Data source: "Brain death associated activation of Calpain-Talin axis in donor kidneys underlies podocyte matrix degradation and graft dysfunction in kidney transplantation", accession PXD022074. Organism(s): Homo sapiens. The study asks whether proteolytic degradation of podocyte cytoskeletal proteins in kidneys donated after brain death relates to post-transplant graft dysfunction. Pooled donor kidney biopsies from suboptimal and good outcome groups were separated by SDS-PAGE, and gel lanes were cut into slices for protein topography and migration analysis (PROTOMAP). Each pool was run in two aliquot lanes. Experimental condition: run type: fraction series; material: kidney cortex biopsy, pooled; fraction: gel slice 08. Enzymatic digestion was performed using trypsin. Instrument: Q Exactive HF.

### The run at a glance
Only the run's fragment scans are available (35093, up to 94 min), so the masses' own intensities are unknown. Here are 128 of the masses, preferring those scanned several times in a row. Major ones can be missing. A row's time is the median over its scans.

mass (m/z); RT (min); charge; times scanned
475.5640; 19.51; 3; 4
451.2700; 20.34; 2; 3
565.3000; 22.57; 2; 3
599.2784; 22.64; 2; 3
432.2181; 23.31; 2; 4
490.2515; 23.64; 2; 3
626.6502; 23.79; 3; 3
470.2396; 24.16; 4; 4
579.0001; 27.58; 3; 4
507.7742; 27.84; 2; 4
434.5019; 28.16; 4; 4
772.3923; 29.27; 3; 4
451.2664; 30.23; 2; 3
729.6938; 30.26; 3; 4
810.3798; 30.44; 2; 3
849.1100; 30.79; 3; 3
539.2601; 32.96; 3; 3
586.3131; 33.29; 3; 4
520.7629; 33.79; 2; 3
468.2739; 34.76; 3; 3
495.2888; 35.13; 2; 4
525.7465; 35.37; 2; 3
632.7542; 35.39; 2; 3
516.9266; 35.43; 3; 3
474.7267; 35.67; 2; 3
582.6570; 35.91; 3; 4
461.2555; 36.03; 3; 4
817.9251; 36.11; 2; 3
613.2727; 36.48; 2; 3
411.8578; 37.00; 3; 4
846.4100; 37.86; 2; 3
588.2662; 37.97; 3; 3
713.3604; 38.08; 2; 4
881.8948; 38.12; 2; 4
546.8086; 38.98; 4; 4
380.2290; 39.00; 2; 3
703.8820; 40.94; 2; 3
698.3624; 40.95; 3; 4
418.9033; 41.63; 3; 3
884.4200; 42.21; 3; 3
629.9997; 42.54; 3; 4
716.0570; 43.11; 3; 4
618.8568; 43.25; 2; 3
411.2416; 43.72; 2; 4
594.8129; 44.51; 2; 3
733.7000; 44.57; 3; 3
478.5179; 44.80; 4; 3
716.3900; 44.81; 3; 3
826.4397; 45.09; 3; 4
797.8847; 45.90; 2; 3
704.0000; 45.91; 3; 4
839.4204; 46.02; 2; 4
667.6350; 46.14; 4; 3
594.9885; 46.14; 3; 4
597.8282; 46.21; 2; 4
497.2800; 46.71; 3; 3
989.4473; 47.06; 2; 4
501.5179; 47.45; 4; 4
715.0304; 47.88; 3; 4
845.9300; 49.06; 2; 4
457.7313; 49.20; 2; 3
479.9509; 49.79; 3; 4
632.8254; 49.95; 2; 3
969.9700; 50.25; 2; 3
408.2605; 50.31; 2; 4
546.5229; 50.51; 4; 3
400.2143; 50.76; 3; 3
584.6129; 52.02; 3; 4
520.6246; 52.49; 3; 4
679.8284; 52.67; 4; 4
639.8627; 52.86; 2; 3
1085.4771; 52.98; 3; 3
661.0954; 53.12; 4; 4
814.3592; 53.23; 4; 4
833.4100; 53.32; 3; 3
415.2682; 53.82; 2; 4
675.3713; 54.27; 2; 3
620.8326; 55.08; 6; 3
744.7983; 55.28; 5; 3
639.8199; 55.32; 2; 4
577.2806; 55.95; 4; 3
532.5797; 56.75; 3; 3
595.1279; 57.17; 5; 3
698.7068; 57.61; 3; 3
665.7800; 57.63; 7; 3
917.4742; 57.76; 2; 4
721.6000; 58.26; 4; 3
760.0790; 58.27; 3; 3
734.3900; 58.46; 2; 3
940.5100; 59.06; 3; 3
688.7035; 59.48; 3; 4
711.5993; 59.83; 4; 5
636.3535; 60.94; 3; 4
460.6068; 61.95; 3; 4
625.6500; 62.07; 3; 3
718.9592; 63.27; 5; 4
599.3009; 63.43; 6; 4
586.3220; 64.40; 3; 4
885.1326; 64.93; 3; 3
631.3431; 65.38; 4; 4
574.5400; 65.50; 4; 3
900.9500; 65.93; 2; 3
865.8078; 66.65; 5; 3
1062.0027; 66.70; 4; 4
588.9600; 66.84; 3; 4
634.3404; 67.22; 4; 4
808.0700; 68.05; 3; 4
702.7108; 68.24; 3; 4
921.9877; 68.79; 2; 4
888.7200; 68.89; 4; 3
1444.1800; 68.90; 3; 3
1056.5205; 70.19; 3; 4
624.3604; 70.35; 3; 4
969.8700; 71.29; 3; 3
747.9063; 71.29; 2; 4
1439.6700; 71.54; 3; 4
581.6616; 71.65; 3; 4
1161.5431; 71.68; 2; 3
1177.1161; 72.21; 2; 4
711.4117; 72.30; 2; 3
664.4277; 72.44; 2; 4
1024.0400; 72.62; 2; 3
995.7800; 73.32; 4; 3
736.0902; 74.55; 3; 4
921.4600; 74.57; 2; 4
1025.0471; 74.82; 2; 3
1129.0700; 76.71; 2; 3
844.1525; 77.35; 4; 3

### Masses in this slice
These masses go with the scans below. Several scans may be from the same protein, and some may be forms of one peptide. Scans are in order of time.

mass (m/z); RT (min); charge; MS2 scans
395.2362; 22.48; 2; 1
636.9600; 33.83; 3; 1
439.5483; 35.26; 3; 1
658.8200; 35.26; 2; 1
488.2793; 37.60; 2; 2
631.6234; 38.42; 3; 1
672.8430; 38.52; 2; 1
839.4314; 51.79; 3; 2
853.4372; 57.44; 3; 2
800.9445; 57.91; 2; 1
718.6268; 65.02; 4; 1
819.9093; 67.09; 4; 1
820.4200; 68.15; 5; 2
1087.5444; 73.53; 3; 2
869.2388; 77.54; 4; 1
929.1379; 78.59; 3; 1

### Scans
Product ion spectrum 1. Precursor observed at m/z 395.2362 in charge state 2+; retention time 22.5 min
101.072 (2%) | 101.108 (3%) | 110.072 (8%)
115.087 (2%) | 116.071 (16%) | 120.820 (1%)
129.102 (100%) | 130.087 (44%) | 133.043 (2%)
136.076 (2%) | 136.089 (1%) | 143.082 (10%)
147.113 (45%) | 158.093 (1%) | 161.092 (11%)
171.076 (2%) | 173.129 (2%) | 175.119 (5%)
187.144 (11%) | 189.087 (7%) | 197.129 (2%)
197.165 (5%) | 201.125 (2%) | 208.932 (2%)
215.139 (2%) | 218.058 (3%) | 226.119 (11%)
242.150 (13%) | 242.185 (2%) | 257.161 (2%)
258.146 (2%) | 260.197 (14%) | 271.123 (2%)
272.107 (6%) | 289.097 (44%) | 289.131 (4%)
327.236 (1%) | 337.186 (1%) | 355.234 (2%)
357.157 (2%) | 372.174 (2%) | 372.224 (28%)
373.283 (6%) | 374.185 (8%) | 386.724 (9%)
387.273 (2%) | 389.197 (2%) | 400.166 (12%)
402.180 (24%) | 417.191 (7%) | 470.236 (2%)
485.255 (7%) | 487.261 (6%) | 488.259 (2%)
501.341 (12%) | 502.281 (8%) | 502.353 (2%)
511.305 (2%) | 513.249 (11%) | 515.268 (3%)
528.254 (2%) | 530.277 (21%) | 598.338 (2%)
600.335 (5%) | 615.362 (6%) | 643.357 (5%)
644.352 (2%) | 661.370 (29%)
Possible sequences:
- KC[+57.0215]GALLK, probability 99%
Protein: Dimethylglycine dehydrogenase, mitochondrial (DMGDH, Q9UI17)
Fragment ions: [(147.113, "y1"), (260.197, "y2"), (373.283, "y3"), (501.341, "y5"), (661.370, "y6"), (289.131, "b2"), (417.191, "b4"), (530.277, "b5"), (643.357, "b6"), (129.102, "y1-H2O"), (130.087, "y1-NH3"), (242.185, "y2-H2O"), (644.352, "y6-NH3"), (271.123, "b2-H2O"), (272.107, "b2-NH3"), (400.166, "b4-NH3"), (513.249, "b5-NH3"), (101.108, "a1"), (389.197, "a4"), (502.281, "a5"), (615.362, "a6"), (386.724, "p-NH3++"), (242.150, "internal GAL"), (289.097, "internal C[+57.0215]GA"), (355.234, "internal GALL"), (402.180, "internal C[+57.0215]GAL"), (133.043, "imm(C(cam))")]

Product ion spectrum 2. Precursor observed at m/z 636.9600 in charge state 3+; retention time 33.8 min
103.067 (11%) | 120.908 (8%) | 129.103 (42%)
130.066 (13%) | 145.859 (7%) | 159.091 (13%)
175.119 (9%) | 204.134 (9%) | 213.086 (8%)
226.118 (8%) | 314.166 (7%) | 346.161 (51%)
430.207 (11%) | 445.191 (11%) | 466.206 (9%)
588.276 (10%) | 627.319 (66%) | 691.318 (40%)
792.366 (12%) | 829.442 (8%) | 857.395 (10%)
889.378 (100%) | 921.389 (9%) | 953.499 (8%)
Possible sequences:
- ARSDGTWDVETPQGSM[+15.9949]R, probability 90%
Protein: Dimethylglycine dehydrogenase, mitochondrial (DMGDH, Q9UI17)
Fragment ions: [(175.119, "y1"), (466.206, "y4"), (691.318, "y6"), (346.161, "y6++"), (792.366, "y7"), (430.207, "b4"), (588.276, "b6"), (889.378, "b8"), (445.191, "b8++"), (627.319, "y6-CH4SO"), (314.166, "y6-CH4SO++"), (226.118, "internal PQ"), (159.091, "imm(W)")]

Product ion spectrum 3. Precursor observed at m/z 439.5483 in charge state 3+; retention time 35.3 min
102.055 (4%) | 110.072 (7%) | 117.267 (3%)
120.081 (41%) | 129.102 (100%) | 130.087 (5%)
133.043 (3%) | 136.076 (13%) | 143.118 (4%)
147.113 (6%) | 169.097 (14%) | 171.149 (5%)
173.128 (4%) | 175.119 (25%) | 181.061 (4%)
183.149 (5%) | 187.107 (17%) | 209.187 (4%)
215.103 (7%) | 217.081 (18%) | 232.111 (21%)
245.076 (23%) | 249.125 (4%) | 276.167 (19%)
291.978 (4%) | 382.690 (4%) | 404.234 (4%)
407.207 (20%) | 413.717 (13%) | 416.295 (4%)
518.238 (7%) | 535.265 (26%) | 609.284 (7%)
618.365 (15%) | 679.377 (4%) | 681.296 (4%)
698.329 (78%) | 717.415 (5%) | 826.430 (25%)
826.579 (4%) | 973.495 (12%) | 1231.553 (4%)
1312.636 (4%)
Possible sequences:
- VDEFKYQMTR, probability 99%
Protein: Dimethylglycine dehydrogenase, mitochondrial (DMGDH, Q9UI17)
Fragment ions: [(175.119, "y1"), (276.167, "y2"), (407.207, "y3"), (535.265, "y4"), (698.329, "y5"), (826.430, "y6"), (413.717, "y6++"), (973.495, "y7"), (609.284, "y9++"), (215.103, "b2"), (518.238, "y4-NH3"), (681.296, "y5-NH3"), (382.690, "b6-H2O++"), (187.107, "a2"), (217.081, "internal DE-CO"), (245.076, "internal DE"), (102.055, "imm(E)"), (120.081, "imm(F)"), (136.076, "imm(Y)")]

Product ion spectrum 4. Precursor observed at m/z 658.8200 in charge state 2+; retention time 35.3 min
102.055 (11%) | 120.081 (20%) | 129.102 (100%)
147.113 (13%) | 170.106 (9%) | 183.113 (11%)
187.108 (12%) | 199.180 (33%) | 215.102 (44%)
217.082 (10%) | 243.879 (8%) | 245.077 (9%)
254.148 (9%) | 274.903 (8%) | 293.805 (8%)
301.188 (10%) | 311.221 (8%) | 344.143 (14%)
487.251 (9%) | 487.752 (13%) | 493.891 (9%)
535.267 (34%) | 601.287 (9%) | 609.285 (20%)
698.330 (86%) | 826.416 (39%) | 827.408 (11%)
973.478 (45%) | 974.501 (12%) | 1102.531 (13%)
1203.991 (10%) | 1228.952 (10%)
Same neutral mass as scan 3, in a different charge state and at about the same time. Recurring here: that scan's b2, y4, y5, y6, y7 and y9++.
Possible sequences:
- VDEFKYQMTR, probability 99%
Protein: Dimethylglycine dehydrogenase, mitochondrial (DMGDH, Q9UI17)
Fragment ions: [(535.267, "y4"), (698.330, "y5"), (826.416, "y6"), (973.478, "y7"), (487.251, "y7++"), (1102.531, "y8"), (609.285, "y9++"), (215.102, "b2"), (344.143, "b3"), (601.287, "b5-H2O"), (187.108, "a2"), (217.082, "internal DE-CO"), (245.077, "internal DE"), (102.055, "imm(E)"), (120.081, "imm(F)")]

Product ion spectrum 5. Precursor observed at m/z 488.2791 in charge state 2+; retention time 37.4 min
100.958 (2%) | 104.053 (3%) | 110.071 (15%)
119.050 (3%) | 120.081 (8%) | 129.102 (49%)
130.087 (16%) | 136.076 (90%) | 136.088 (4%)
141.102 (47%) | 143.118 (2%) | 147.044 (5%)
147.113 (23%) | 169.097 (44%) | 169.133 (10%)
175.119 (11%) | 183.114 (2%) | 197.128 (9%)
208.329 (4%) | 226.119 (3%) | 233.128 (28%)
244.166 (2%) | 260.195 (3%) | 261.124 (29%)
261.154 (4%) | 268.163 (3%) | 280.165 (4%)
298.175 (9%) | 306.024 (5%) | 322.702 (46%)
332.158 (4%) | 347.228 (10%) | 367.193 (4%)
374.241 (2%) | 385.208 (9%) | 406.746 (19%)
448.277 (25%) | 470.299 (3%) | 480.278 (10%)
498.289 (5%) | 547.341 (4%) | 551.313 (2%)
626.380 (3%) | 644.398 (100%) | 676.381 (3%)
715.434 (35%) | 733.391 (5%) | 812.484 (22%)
Possible sequences:
- YPAPVTSLK, probability 99%
Protein: Dimethylglycine dehydrogenase, mitochondrial (DMGDH, Q9UI17)
Fragment ions: [(147.113, "y1"), (260.195, "y2"), (347.228, "y3"), (448.277, "y4"), (547.341, "y5"), (644.398, "y6"), (322.702, "y6++"), (715.434, "y7"), (812.484, "y8"), (406.746, "y8++"), (261.124, "b2"), (332.158, "b3"), (129.102, "y1-H2O"), (130.087, "y1-NH3"), (626.380, "y6-H2O"), (233.128, "a2"), (141.102, "internal PA-CO"), (169.097, "internal PA"), (169.133, "internal PV-CO"), (197.128, "internal PV"), (268.163, "internal APV"), (280.165, "internal PVT-H2O"), (298.175, "internal PVT"), (385.208, "internal PVTS"), (498.289, "internal PVTSL"), (136.076, "imm(Y)")]

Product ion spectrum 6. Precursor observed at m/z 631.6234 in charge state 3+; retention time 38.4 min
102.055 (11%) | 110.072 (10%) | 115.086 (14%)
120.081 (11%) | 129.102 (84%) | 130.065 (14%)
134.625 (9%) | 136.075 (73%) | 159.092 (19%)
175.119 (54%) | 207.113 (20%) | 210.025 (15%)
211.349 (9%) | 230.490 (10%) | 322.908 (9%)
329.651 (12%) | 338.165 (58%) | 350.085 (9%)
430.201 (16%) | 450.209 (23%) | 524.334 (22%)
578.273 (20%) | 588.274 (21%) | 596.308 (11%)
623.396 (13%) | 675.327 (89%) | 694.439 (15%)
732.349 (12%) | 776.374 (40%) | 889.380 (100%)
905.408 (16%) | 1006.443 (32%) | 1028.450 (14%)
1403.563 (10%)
Relative to scan 2, this peptide measures about 16.01 Da lighter. Shared peaks include scan 2's b4, b6, b8 and y1. Shifted by that mass, divided by the ion's charge: scan 2's y6++ to 338.165, y7 to 776.374.
Possible sequences:
- ARSDGTWDVETPQGSMR, probability 99%
Protein: Dimethylglycine dehydrogenase, mitochondrial (DMGDH, Q9UI17)
Fragment ions: [(175.119, "y1"), (450.209, "y4"), (578.273, "y5"), (675.327, "y6"), (338.165, "y6++"), (776.374, "y7"), (905.408, "y8"), (430.201, "b4"), (588.274, "b6"), (889.380, "b8"), (329.651, "y6-NH3++"), (102.055, "imm(E)"), (159.092, "imm(W)")]

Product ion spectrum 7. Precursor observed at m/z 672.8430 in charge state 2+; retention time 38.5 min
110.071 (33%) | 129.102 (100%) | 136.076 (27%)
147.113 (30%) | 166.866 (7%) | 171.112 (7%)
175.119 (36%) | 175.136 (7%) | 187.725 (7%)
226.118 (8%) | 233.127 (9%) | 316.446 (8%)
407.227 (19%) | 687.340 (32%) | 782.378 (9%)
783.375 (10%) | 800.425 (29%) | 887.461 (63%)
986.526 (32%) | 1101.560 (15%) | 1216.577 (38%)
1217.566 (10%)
Possible sequences:
- KDDVSIYYVSR, probability 99%
Protein: Long-chain fatty acid transport protein 2 (SLC27A2, O14975)
Fragment ions: [(175.119, "y1"), (687.340, "y5"), (800.425, "y6"), (887.461, "y7"), (986.526, "y8"), (1101.560, "y9"), (1216.577, "y10"), (226.118, "b2-H2O"), (136.076, "imm(Y)")]

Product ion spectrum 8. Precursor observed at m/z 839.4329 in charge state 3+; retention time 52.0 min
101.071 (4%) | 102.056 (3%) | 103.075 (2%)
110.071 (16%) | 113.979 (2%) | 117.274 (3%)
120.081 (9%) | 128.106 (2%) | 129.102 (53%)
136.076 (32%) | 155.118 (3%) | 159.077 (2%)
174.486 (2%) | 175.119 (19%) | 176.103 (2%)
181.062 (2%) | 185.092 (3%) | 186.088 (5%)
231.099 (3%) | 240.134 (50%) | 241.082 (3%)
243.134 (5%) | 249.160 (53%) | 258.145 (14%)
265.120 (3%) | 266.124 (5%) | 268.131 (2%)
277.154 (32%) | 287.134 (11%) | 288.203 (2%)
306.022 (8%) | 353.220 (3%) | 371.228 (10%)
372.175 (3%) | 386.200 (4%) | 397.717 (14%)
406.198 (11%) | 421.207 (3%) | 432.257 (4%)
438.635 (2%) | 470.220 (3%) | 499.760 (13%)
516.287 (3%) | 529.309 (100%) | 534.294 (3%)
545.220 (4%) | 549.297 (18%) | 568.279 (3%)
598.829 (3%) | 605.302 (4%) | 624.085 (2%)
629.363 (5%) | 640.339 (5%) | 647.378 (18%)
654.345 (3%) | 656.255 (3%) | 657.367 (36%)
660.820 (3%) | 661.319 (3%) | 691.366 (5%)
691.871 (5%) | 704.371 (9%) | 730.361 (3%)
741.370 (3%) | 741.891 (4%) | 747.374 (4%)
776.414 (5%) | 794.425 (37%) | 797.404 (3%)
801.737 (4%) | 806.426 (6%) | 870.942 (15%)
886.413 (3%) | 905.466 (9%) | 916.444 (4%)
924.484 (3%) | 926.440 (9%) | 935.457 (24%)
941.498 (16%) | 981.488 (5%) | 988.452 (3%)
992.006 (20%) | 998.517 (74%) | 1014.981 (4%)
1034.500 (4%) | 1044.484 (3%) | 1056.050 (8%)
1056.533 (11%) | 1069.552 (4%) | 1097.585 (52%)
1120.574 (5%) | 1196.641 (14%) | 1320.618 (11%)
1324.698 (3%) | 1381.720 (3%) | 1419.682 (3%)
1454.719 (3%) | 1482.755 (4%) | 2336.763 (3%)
Possible sequences:
- LYEKLEEETGQVVGFHQPGSIR, probability 99%
Protein: Dimethylglycine dehydrogenase, mitochondrial (DMGDH, Q9UI17)
Fragment ions: [(175.119, "y1"), (288.203, "y2"), (432.257, "y4"), (529.309, "y5"), (657.367, "y6"), (794.425, "y7"), (397.717, "y7++"), (941.498, "y8"), (998.517, "y9"), (499.760, "y9++"), (1097.585, "y10"), (549.297, "y10++"), (1196.641, "y11"), (598.829, "y11++"), (1324.698, "y12"), (1381.720, "y13"), (691.366, "y13++"), (741.891, "y14++"), (806.426, "y15++"), (870.942, "y16++"), (935.457, "y17++"), (992.006, "y18++"), (1056.050, "y19++"), (704.371, "y19+++"), (1120.574, "y20++"), (801.737, "y21+++"), (277.154, "b2"), (406.198, "b3"), (534.294, "b4"), (647.378, "b5"), (776.414, "b6"), (905.466, "b7"), (1034.500, "b8"), (568.279, "b9++"), (1320.618, "b11"), (660.820, "b11++"), (1419.682, "b12"), (640.339, "y6-NH3"), (924.484, "y8-NH3"), (981.488, "y9-NH3"), (654.345, "y12-NH3++"), (797.404, "y15-H2O++"), (926.440, "y17-H2O++"), (516.287, "b4-H2O"), (629.363, "b5-H2O"), (249.160, "a2"), (159.077, "internal TG"), (186.088, "internal GQ"), (231.099, "internal ET"), (240.134, "internal EK-H2O"), (243.134, "internal LE"), (258.145, "internal EK"), (266.124, "internal HQ"), (287.134, "internal TGQ"), (353.220, "internal EKL-H2O"), (371.228, "internal EKL"), (372.175, "internal LEE"), (386.200, "internal TGQV"), (421.207, "internal YEK"), (101.071, "imm(Q)"), (102.056, "imm(E)"), (110.071, "imm(H)"), (120.081, "imm(F)"), (136.076, "imm(Y)"), (661.319, "b11++ isotope"), (691.871, "y13++ isotope")]

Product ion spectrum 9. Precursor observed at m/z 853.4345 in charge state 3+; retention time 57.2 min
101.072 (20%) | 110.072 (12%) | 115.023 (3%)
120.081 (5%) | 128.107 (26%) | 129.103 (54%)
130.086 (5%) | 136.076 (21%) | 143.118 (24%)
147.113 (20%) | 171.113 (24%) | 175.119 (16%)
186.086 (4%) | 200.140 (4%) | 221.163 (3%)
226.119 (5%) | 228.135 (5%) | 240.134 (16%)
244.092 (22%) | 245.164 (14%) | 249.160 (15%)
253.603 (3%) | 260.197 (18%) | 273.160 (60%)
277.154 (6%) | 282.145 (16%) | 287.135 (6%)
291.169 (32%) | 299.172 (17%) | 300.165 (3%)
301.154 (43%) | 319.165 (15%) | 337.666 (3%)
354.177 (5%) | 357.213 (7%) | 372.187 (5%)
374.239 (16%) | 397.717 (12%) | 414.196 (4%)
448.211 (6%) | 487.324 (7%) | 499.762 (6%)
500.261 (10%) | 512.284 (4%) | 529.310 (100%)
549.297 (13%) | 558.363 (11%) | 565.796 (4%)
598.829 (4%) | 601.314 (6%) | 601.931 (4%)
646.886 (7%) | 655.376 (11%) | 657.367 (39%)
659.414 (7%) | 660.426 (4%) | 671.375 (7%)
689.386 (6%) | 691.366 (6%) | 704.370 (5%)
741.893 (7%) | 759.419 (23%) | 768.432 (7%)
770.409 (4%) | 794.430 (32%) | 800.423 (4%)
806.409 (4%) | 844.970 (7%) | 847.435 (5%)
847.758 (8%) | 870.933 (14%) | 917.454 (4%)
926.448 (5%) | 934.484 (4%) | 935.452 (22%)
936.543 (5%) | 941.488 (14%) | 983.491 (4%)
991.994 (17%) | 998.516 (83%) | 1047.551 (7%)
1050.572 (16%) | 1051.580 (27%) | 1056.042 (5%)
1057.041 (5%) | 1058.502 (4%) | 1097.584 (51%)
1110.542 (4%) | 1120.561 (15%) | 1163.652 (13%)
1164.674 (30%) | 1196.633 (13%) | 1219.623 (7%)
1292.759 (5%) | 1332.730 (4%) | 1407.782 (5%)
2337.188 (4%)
Compared with scan 8, this peptide measures about 42.00 Da heavier. Shared peaks include that scan's y14++, y15++, y16++, y17++, y18++, y19++, y19+++ and y20++. Moved by the same mass: that scan's b2 to 319.165, b3 to 448.211, b5 to 689.386.
Possible sequences:
- [+42.0106]-LYEKLEEETGQVVGFHQPGSIR, probability 85%
Protein: Dimethylglycine dehydrogenase, mitochondrial (DMGDH, Q9UI17)
Fragment ions: [(175.119, "y1"), (529.310, "y5"), (657.367, "y6"), (794.430, "y7"), (397.717, "y7++"), (941.488, "y8"), (998.516, "y9"), (499.762, "y9++"), (1097.584, "y10"), (549.297, "y10++"), (598.829, "y11++"), (691.366, "y13++"), (741.893, "y14++"), (806.409, "y15++"), (870.933, "y16++"), (935.452, "y17++"), (991.994, "y18++"), (1056.042, "y19++"), (704.370, "y19+++"), (1120.561, "y20++"), (319.165, "b2"), (448.211, "b3"), (689.386, "b5"), (512.284, "y5-NH3"), (926.448, "y17-H2O++"), (983.491, "y18-NH3++"), (301.154, "b2-H2O"), (671.375, "b5-H2O"), (800.423, "b6-H2O"), (1058.502, "b8-H2O"), (128.107, "a1"), (291.169, "a2"), (847.435, "p-H2O+++"), (847.758, "p-NH3+++"), (186.086, "internal GQ"), (200.140, "internal QV-CO"), (226.119, "internal QP"), (228.135, "internal QV"), (287.135, "internal TGQ"), (101.072, "imm(Q)"), (110.072, "imm(H)"), (120.081, "imm(F)"), (136.076, "imm(Y)")]

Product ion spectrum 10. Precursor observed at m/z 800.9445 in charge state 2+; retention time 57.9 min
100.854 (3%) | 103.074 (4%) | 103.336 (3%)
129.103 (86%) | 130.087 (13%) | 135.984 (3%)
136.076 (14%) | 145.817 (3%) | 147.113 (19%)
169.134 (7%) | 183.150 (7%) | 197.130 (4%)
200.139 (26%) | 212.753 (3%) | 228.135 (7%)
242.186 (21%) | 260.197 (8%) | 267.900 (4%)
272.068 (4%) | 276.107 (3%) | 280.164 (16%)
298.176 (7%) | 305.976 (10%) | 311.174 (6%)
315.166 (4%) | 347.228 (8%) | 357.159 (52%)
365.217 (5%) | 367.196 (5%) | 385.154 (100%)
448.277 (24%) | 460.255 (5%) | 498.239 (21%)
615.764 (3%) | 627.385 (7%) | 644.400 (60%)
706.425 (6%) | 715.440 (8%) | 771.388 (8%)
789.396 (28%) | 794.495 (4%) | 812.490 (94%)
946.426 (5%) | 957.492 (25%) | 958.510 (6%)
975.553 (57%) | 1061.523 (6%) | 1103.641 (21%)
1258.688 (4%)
Compared with scan 5, the neutral mass is about 625.33 Da heavier. Shared peaks include that scan's y1, y2, y3, y4, y6, y7 and y8. Moved by the same mass: scan 5's b3 to 957.492 (b9 here).
Possible sequences:
- C[+39.9949]GALLKYPAPVTSLK, probability 70%
Protein: Dimethylglycine dehydrogenase, mitochondrial (DMGDH, Q9UI17), if the peptide is right
Fragment ions: [(147.113, "y1"), (260.197, "y2"), (347.228, "y3"), (448.277, "y4"), (644.400, "y6"), (715.440, "y7"), (812.490, "y8"), (975.553, "y9"), (1103.641, "y10"), (272.068, "b3"), (385.154, "b4"), (498.239, "b5"), (789.396, "b7"), (957.492, "b9"), (129.103, "y1-H2O"), (130.087, "y1-NH3"), (242.186, "y2-H2O"), (771.388, "b7-H2O"), (357.159, "a4"), (169.134, "internal PV-CO"), (197.130, "internal PV"), (280.164, "internal PVT-H2O"), (298.176, "internal PVT"), (365.217, "internal PAPV"), (460.255, "internal KYPA"), (136.076, "imm(Y)")]

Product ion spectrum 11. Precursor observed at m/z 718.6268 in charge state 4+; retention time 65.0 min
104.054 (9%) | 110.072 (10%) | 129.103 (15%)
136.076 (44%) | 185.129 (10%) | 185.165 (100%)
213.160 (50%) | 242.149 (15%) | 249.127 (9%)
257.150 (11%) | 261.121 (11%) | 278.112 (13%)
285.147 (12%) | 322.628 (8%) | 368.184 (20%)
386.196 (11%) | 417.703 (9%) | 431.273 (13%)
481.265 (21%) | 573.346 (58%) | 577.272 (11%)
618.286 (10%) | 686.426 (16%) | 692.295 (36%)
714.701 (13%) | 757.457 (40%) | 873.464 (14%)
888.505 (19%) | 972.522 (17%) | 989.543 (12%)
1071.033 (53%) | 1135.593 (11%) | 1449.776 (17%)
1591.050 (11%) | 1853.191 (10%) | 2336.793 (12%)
Possible sequences:
- VLAGLYNPGDGHIDPYSLTMALAAGARK, probability 90%
Protein: Dimethylglycine dehydrogenase, mitochondrial (DMGDH, Q9UI17)
Fragment ions: [(431.273, "y4"), (573.346, "y6"), (686.426, "y7"), (757.457, "y8"), (888.505, "y9"), (989.543, "y10"), (1449.776, "y14"), (1071.033, "y21++"), (213.160, "b2"), (129.103, "y1-H2O"), (972.522, "y10-NH3"), (185.165, "a2"), (185.129, "internal LA"), (242.149, "internal LAG"), (261.121, "internal PY"), (278.112, "internal YN"), (577.272, "internal PGDGHI"), (104.054, "imm(M)"), (110.072, "imm(H)"), (136.076, "imm(Y)")]

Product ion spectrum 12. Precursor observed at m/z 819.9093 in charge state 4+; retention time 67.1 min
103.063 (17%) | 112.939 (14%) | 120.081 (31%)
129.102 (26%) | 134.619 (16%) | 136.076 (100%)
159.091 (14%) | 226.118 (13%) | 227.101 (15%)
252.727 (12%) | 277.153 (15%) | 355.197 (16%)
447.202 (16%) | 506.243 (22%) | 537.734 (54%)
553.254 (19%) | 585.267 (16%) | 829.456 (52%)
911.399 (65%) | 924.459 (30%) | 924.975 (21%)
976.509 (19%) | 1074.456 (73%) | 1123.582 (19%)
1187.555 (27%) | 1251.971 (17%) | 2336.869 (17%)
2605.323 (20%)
Possible sequences:
- TGWHATEQYLIEPEKIQEM[+15.9949]FPLLNMNK, probability 90%
Protein: Dimethylglycine dehydrogenase, mitochondrial (DMGDH, Q9UI17)
Fragment ions: [(506.243, "y4"), (829.456, "y7"), (1123.582, "y9"), (924.459, "y15++"), (553.254, "b5"), (911.399, "b8"), (1074.456, "b9"), (537.734, "b9++"), (1187.555, "b10"), (129.102, "y1-H2O"), (2605.323, "y21-H2O"), (447.202, "b8-H2O++"), (585.267, "b10-H2O++"), (227.101, "internal EP"), (277.153, "internal YL"), (355.197, "internal PEK"), (120.081, "imm(F)"), (136.076, "imm(Y)"), (159.091, "imm(W)")]

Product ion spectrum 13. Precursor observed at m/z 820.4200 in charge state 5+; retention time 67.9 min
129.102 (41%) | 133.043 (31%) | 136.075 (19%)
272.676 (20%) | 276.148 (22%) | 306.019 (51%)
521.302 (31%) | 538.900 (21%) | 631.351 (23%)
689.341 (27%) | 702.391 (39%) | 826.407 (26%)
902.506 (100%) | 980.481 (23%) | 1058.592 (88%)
Possible sequences:
- EGEEKPPLSAETQWKDRAETVIIGGGC[+57.0215]VGVSLAYHLAK selected as M+2, probability 50%
- EGEEKPPLSAETQ[+0.9840]WKDRAETVIIGGGC[+57.0215]VGVSLAYHLAK selected as M+1, probability 10%
The extra dalton could be deamidation or an isotope peak.
Protein: Dimethylglycine dehydrogenase, mitochondrial (DMGDH, Q9UI17), if the peptide is right
Fragment ions (best match): [(631.351, "y5"), (702.391, "y6"), (902.506, "y8"), (1058.592, "y10"), (980.481, "b27+++"), (129.102, "y1-H2O"), (133.043, "imm(C(cam))"), (136.075, "imm(Y)")]

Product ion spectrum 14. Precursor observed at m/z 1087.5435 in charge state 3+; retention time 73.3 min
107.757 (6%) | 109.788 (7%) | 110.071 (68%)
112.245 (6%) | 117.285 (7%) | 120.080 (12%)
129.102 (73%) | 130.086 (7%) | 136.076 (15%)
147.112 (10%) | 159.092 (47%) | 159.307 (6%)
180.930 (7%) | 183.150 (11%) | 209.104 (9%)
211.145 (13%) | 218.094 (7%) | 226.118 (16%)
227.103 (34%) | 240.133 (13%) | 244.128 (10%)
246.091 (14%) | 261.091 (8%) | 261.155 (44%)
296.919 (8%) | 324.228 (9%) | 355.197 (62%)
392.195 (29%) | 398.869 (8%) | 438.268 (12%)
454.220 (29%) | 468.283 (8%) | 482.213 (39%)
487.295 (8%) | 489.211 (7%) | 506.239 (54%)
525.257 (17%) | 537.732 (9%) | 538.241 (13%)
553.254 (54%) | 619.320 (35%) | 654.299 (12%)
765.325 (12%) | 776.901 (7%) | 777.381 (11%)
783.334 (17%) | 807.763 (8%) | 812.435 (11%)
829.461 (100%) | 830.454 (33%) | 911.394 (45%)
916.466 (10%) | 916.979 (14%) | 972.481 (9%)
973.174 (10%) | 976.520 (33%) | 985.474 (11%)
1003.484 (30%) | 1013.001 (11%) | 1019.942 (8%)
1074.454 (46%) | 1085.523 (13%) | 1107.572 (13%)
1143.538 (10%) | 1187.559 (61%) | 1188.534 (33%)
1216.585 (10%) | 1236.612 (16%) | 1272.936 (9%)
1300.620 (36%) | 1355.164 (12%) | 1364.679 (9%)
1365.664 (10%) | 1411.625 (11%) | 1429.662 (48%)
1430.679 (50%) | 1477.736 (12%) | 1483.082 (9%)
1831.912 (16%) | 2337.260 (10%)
Against scan 12, this peptide measures about 16.00 Da lighter. Shared peaks include scan 12's b5, b8, b9, b9++, b10, y4 and y7. Shifted by that mass, divided by the ion's charge: that scan's y9 to 1107.572, y15++ to 916.466.
Possible sequences:
- TGWHATEQYLIEPEKIQEMFPLLNMNK, probability 99%
Protein: Dimethylglycine dehydrogenase, mitochondrial (DMGDH, Q9UI17)
Fragment ions: [(147.112, "y1"), (261.155, "y2"), (392.195, "y3"), (506.239, "y4"), (619.320, "y5"), (829.461, "y7"), (976.520, "y8"), (1107.572, "y9"), (1236.612, "y10"), (1364.679, "y11"), (1477.736, "y12"), (1831.912, "y15"), (916.466, "y15++"), (482.213, "b4"), (553.254, "b5"), (654.299, "b6"), (783.334, "b7"), (911.394, "b8"), (1074.454, "b9"), (537.732, "b9++"), (1187.559, "b10"), (1300.620, "b11"), (1429.662, "b12"), (1013.001, "b17++"), (1216.585, "b20++"), (129.102, "y1-H2O"), (130.086, "y1-NH3"), (244.128, "y2-NH3"), (489.211, "y4-NH3"), (812.435, "y7-NH3"), (972.481, "y16-NH3++"), (765.325, "b7-H2O"), (454.220, "a4"), (525.257, "a5"), (183.150, "internal PL-CO"), (209.104, "internal HA"), (211.145, "internal PL"), (218.094, "internal NM-CO"), (227.103, "internal EP"), (246.091, "internal NM"), (261.091, "internal EM"), (324.228, "internal PLL"), (355.197, "internal PEK"), (438.268, "internal PLLN"), (110.071, "imm(H)"), (120.080, "imm(F)"), (136.076, "imm(Y)"), (159.092, "imm(W)")]

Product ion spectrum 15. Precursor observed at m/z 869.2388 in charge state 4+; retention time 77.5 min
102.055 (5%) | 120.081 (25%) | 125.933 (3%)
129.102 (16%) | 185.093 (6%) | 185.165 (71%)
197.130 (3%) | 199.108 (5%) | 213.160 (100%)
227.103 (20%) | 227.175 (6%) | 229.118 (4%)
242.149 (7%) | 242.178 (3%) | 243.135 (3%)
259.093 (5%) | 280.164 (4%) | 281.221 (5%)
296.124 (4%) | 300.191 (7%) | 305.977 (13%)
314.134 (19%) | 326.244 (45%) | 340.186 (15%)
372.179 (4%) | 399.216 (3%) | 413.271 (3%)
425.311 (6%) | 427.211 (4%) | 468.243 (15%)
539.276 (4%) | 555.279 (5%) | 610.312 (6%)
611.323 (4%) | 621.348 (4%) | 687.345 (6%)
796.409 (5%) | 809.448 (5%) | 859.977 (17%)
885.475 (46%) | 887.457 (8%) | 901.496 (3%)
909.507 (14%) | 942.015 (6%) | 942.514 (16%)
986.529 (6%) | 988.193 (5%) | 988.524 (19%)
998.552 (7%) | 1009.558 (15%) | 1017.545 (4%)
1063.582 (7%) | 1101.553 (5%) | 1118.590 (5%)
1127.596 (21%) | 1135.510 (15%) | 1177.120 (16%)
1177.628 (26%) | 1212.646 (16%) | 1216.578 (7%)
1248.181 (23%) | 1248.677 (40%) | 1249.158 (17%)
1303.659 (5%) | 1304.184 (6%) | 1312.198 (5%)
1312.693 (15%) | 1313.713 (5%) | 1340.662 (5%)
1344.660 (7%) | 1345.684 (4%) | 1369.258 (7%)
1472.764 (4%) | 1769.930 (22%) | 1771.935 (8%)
Compared with scan 7, this peptide measures about 2129.25 Da heavier. Recurring here: scan 7's y5, y7, y8, y9 and y10.
Possible sequences:
- VLLVSPELQAAVEEILPSLKKDDVSIYYVSR, probability 99%
Protein: Long-chain fatty acid transport protein 2 (SLC27A2, O14975)
Fragment ions: [(687.345, "y5"), (887.457, "y7"), (986.529, "y8"), (1101.553, "y9"), (1216.578, "y10"), (1344.660, "y11"), (1472.764, "y12"), (1769.930, "y15"), (885.475, "y15++"), (942.015, "y16++"), (998.552, "y17++"), (1127.596, "y19++"), (1177.120, "y20++"), (1212.646, "y21++"), (1248.181, "y22++"), (1312.198, "y23++"), (988.193, "y26+++"), (213.160, "b2"), (326.244, "b3"), (425.311, "b4"), (1118.590, "y19-H2O++"), (185.165, "a2"), (185.093, "internal SP"), (199.108, "internal PE-CO"), (227.103, "internal PE"), (227.175, "internal LL"), (229.118, "internal VE"), (242.149, "internal LQ"), (243.135, "internal EL"), (259.093, "internal EE"), (296.124, "internal SPE-H2O"), (300.191, "internal LVS"), (314.134, "internal SPE"), (340.186, "internal PEL"), (413.271, "internal LLVS"), (468.243, "internal PELQ"), (539.276, "internal PELQA"), (610.312, "internal PELQAA"), (102.055, "imm(E)"), (1177.628, "y20++ isotope"), (1248.677, "y22++ isotope")]

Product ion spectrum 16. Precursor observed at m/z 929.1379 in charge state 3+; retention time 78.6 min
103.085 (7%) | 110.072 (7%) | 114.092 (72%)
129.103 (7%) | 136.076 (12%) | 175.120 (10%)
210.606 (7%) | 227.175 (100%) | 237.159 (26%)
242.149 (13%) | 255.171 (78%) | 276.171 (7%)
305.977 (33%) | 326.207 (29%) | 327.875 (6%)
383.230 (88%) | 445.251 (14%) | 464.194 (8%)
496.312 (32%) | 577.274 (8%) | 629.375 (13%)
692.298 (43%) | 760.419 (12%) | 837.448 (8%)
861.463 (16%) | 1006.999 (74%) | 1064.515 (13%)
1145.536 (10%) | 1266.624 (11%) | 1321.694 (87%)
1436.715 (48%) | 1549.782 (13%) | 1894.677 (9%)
Possible sequences:
- [+42.0106]-VLAGLYNPGDGHIDPYSLTMALAAGAR, probability 90%
Protein: Dimethylglycine dehydrogenase, mitochondrial (DMGDH, Q9UI17)
Fragment ions: [(175.120, "y1"), (445.251, "y5"), (629.375, "y7"), (760.419, "y8"), (861.463, "y9"), (1321.694, "y13"), (1436.715, "y14"), (1549.782, "y15"), (1006.999, "y20++"), (1145.536, "y22++"), (255.171, "b2"), (326.207, "b3"), (383.230, "b4"), (496.312, "b5"), (237.159, "b2-H2O"), (114.092, "a1"), (227.175, "a2"), (242.149, "internal LAG"), (577.274, "internal PGDGHI"), (110.072, "imm(H)"), (136.076, "imm(Y)")]

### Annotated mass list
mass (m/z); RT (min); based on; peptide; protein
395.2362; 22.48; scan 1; KC[+57.0215]GALLK; DMGDH
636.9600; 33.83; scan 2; ARSDGTWDVETPQGSM[+15.9949]R; DMGDH
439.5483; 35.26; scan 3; VDEFKYQMTR; DMGDH
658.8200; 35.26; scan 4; VDEFKYQMTR; DMGDH
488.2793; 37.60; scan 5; YPAPVTSLK; DMGDH
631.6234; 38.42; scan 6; ARSDGTWDVETPQGSMR; DMGDH
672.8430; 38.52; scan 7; KDDVSIYYVSR; SLC27A2
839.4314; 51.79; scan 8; LYEKLEEETGQVVGFHQPGSIR; DMGDH
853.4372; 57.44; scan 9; [+42.0106]-LYEKLEEETGQVVGFHQPGSIR; DMGDH
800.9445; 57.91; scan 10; C[+39.9949]GALLKYPAPVTSLK (uncertain); DMGDH, if the peptide is right
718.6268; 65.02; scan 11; VLAGLYNPGDGHIDPYSLTMALAAGARK; DMGDH
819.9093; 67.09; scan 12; TGWHATEQYLIEPEKIQEM[+15.9949]FPLLNMNK; DMGDH
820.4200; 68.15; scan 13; EGEEKPPLSAETQWKDRAETVIIGGGC[+57.0215]VGVSLAYHLAK selected as M+2 (only a guess); DMGDH, if the peptide is right
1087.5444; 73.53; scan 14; TGWHATEQYLIEPEKIQEMFPLLNMNK; DMGDH
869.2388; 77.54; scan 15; VLLVSPELQAAVEEILPSLKKDDVSIYYVSR; SLC27A2
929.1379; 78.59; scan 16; [+42.0106]-VLAGLYNPGDGHIDPYSLTMALAAGAR; DMGDH

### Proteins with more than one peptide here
- Scans 1, 2, 3, 4, 5, 6, 8, 9, 11, 12, 14 and 16: 8 peptides of Dimethylglycine dehydrogenase, mitochondrial (DMGDH, Q9UI17). These scans cover residues 115-136 and 144-240 of its 866 residues. Scans 10 and 13 may belong here too.
- Scans 7 and 15: 2 peptides of Long-chain fatty acid transport protein 2 (SLC27A2, O14975). These scans cover residues 154-184 of its 620 residues.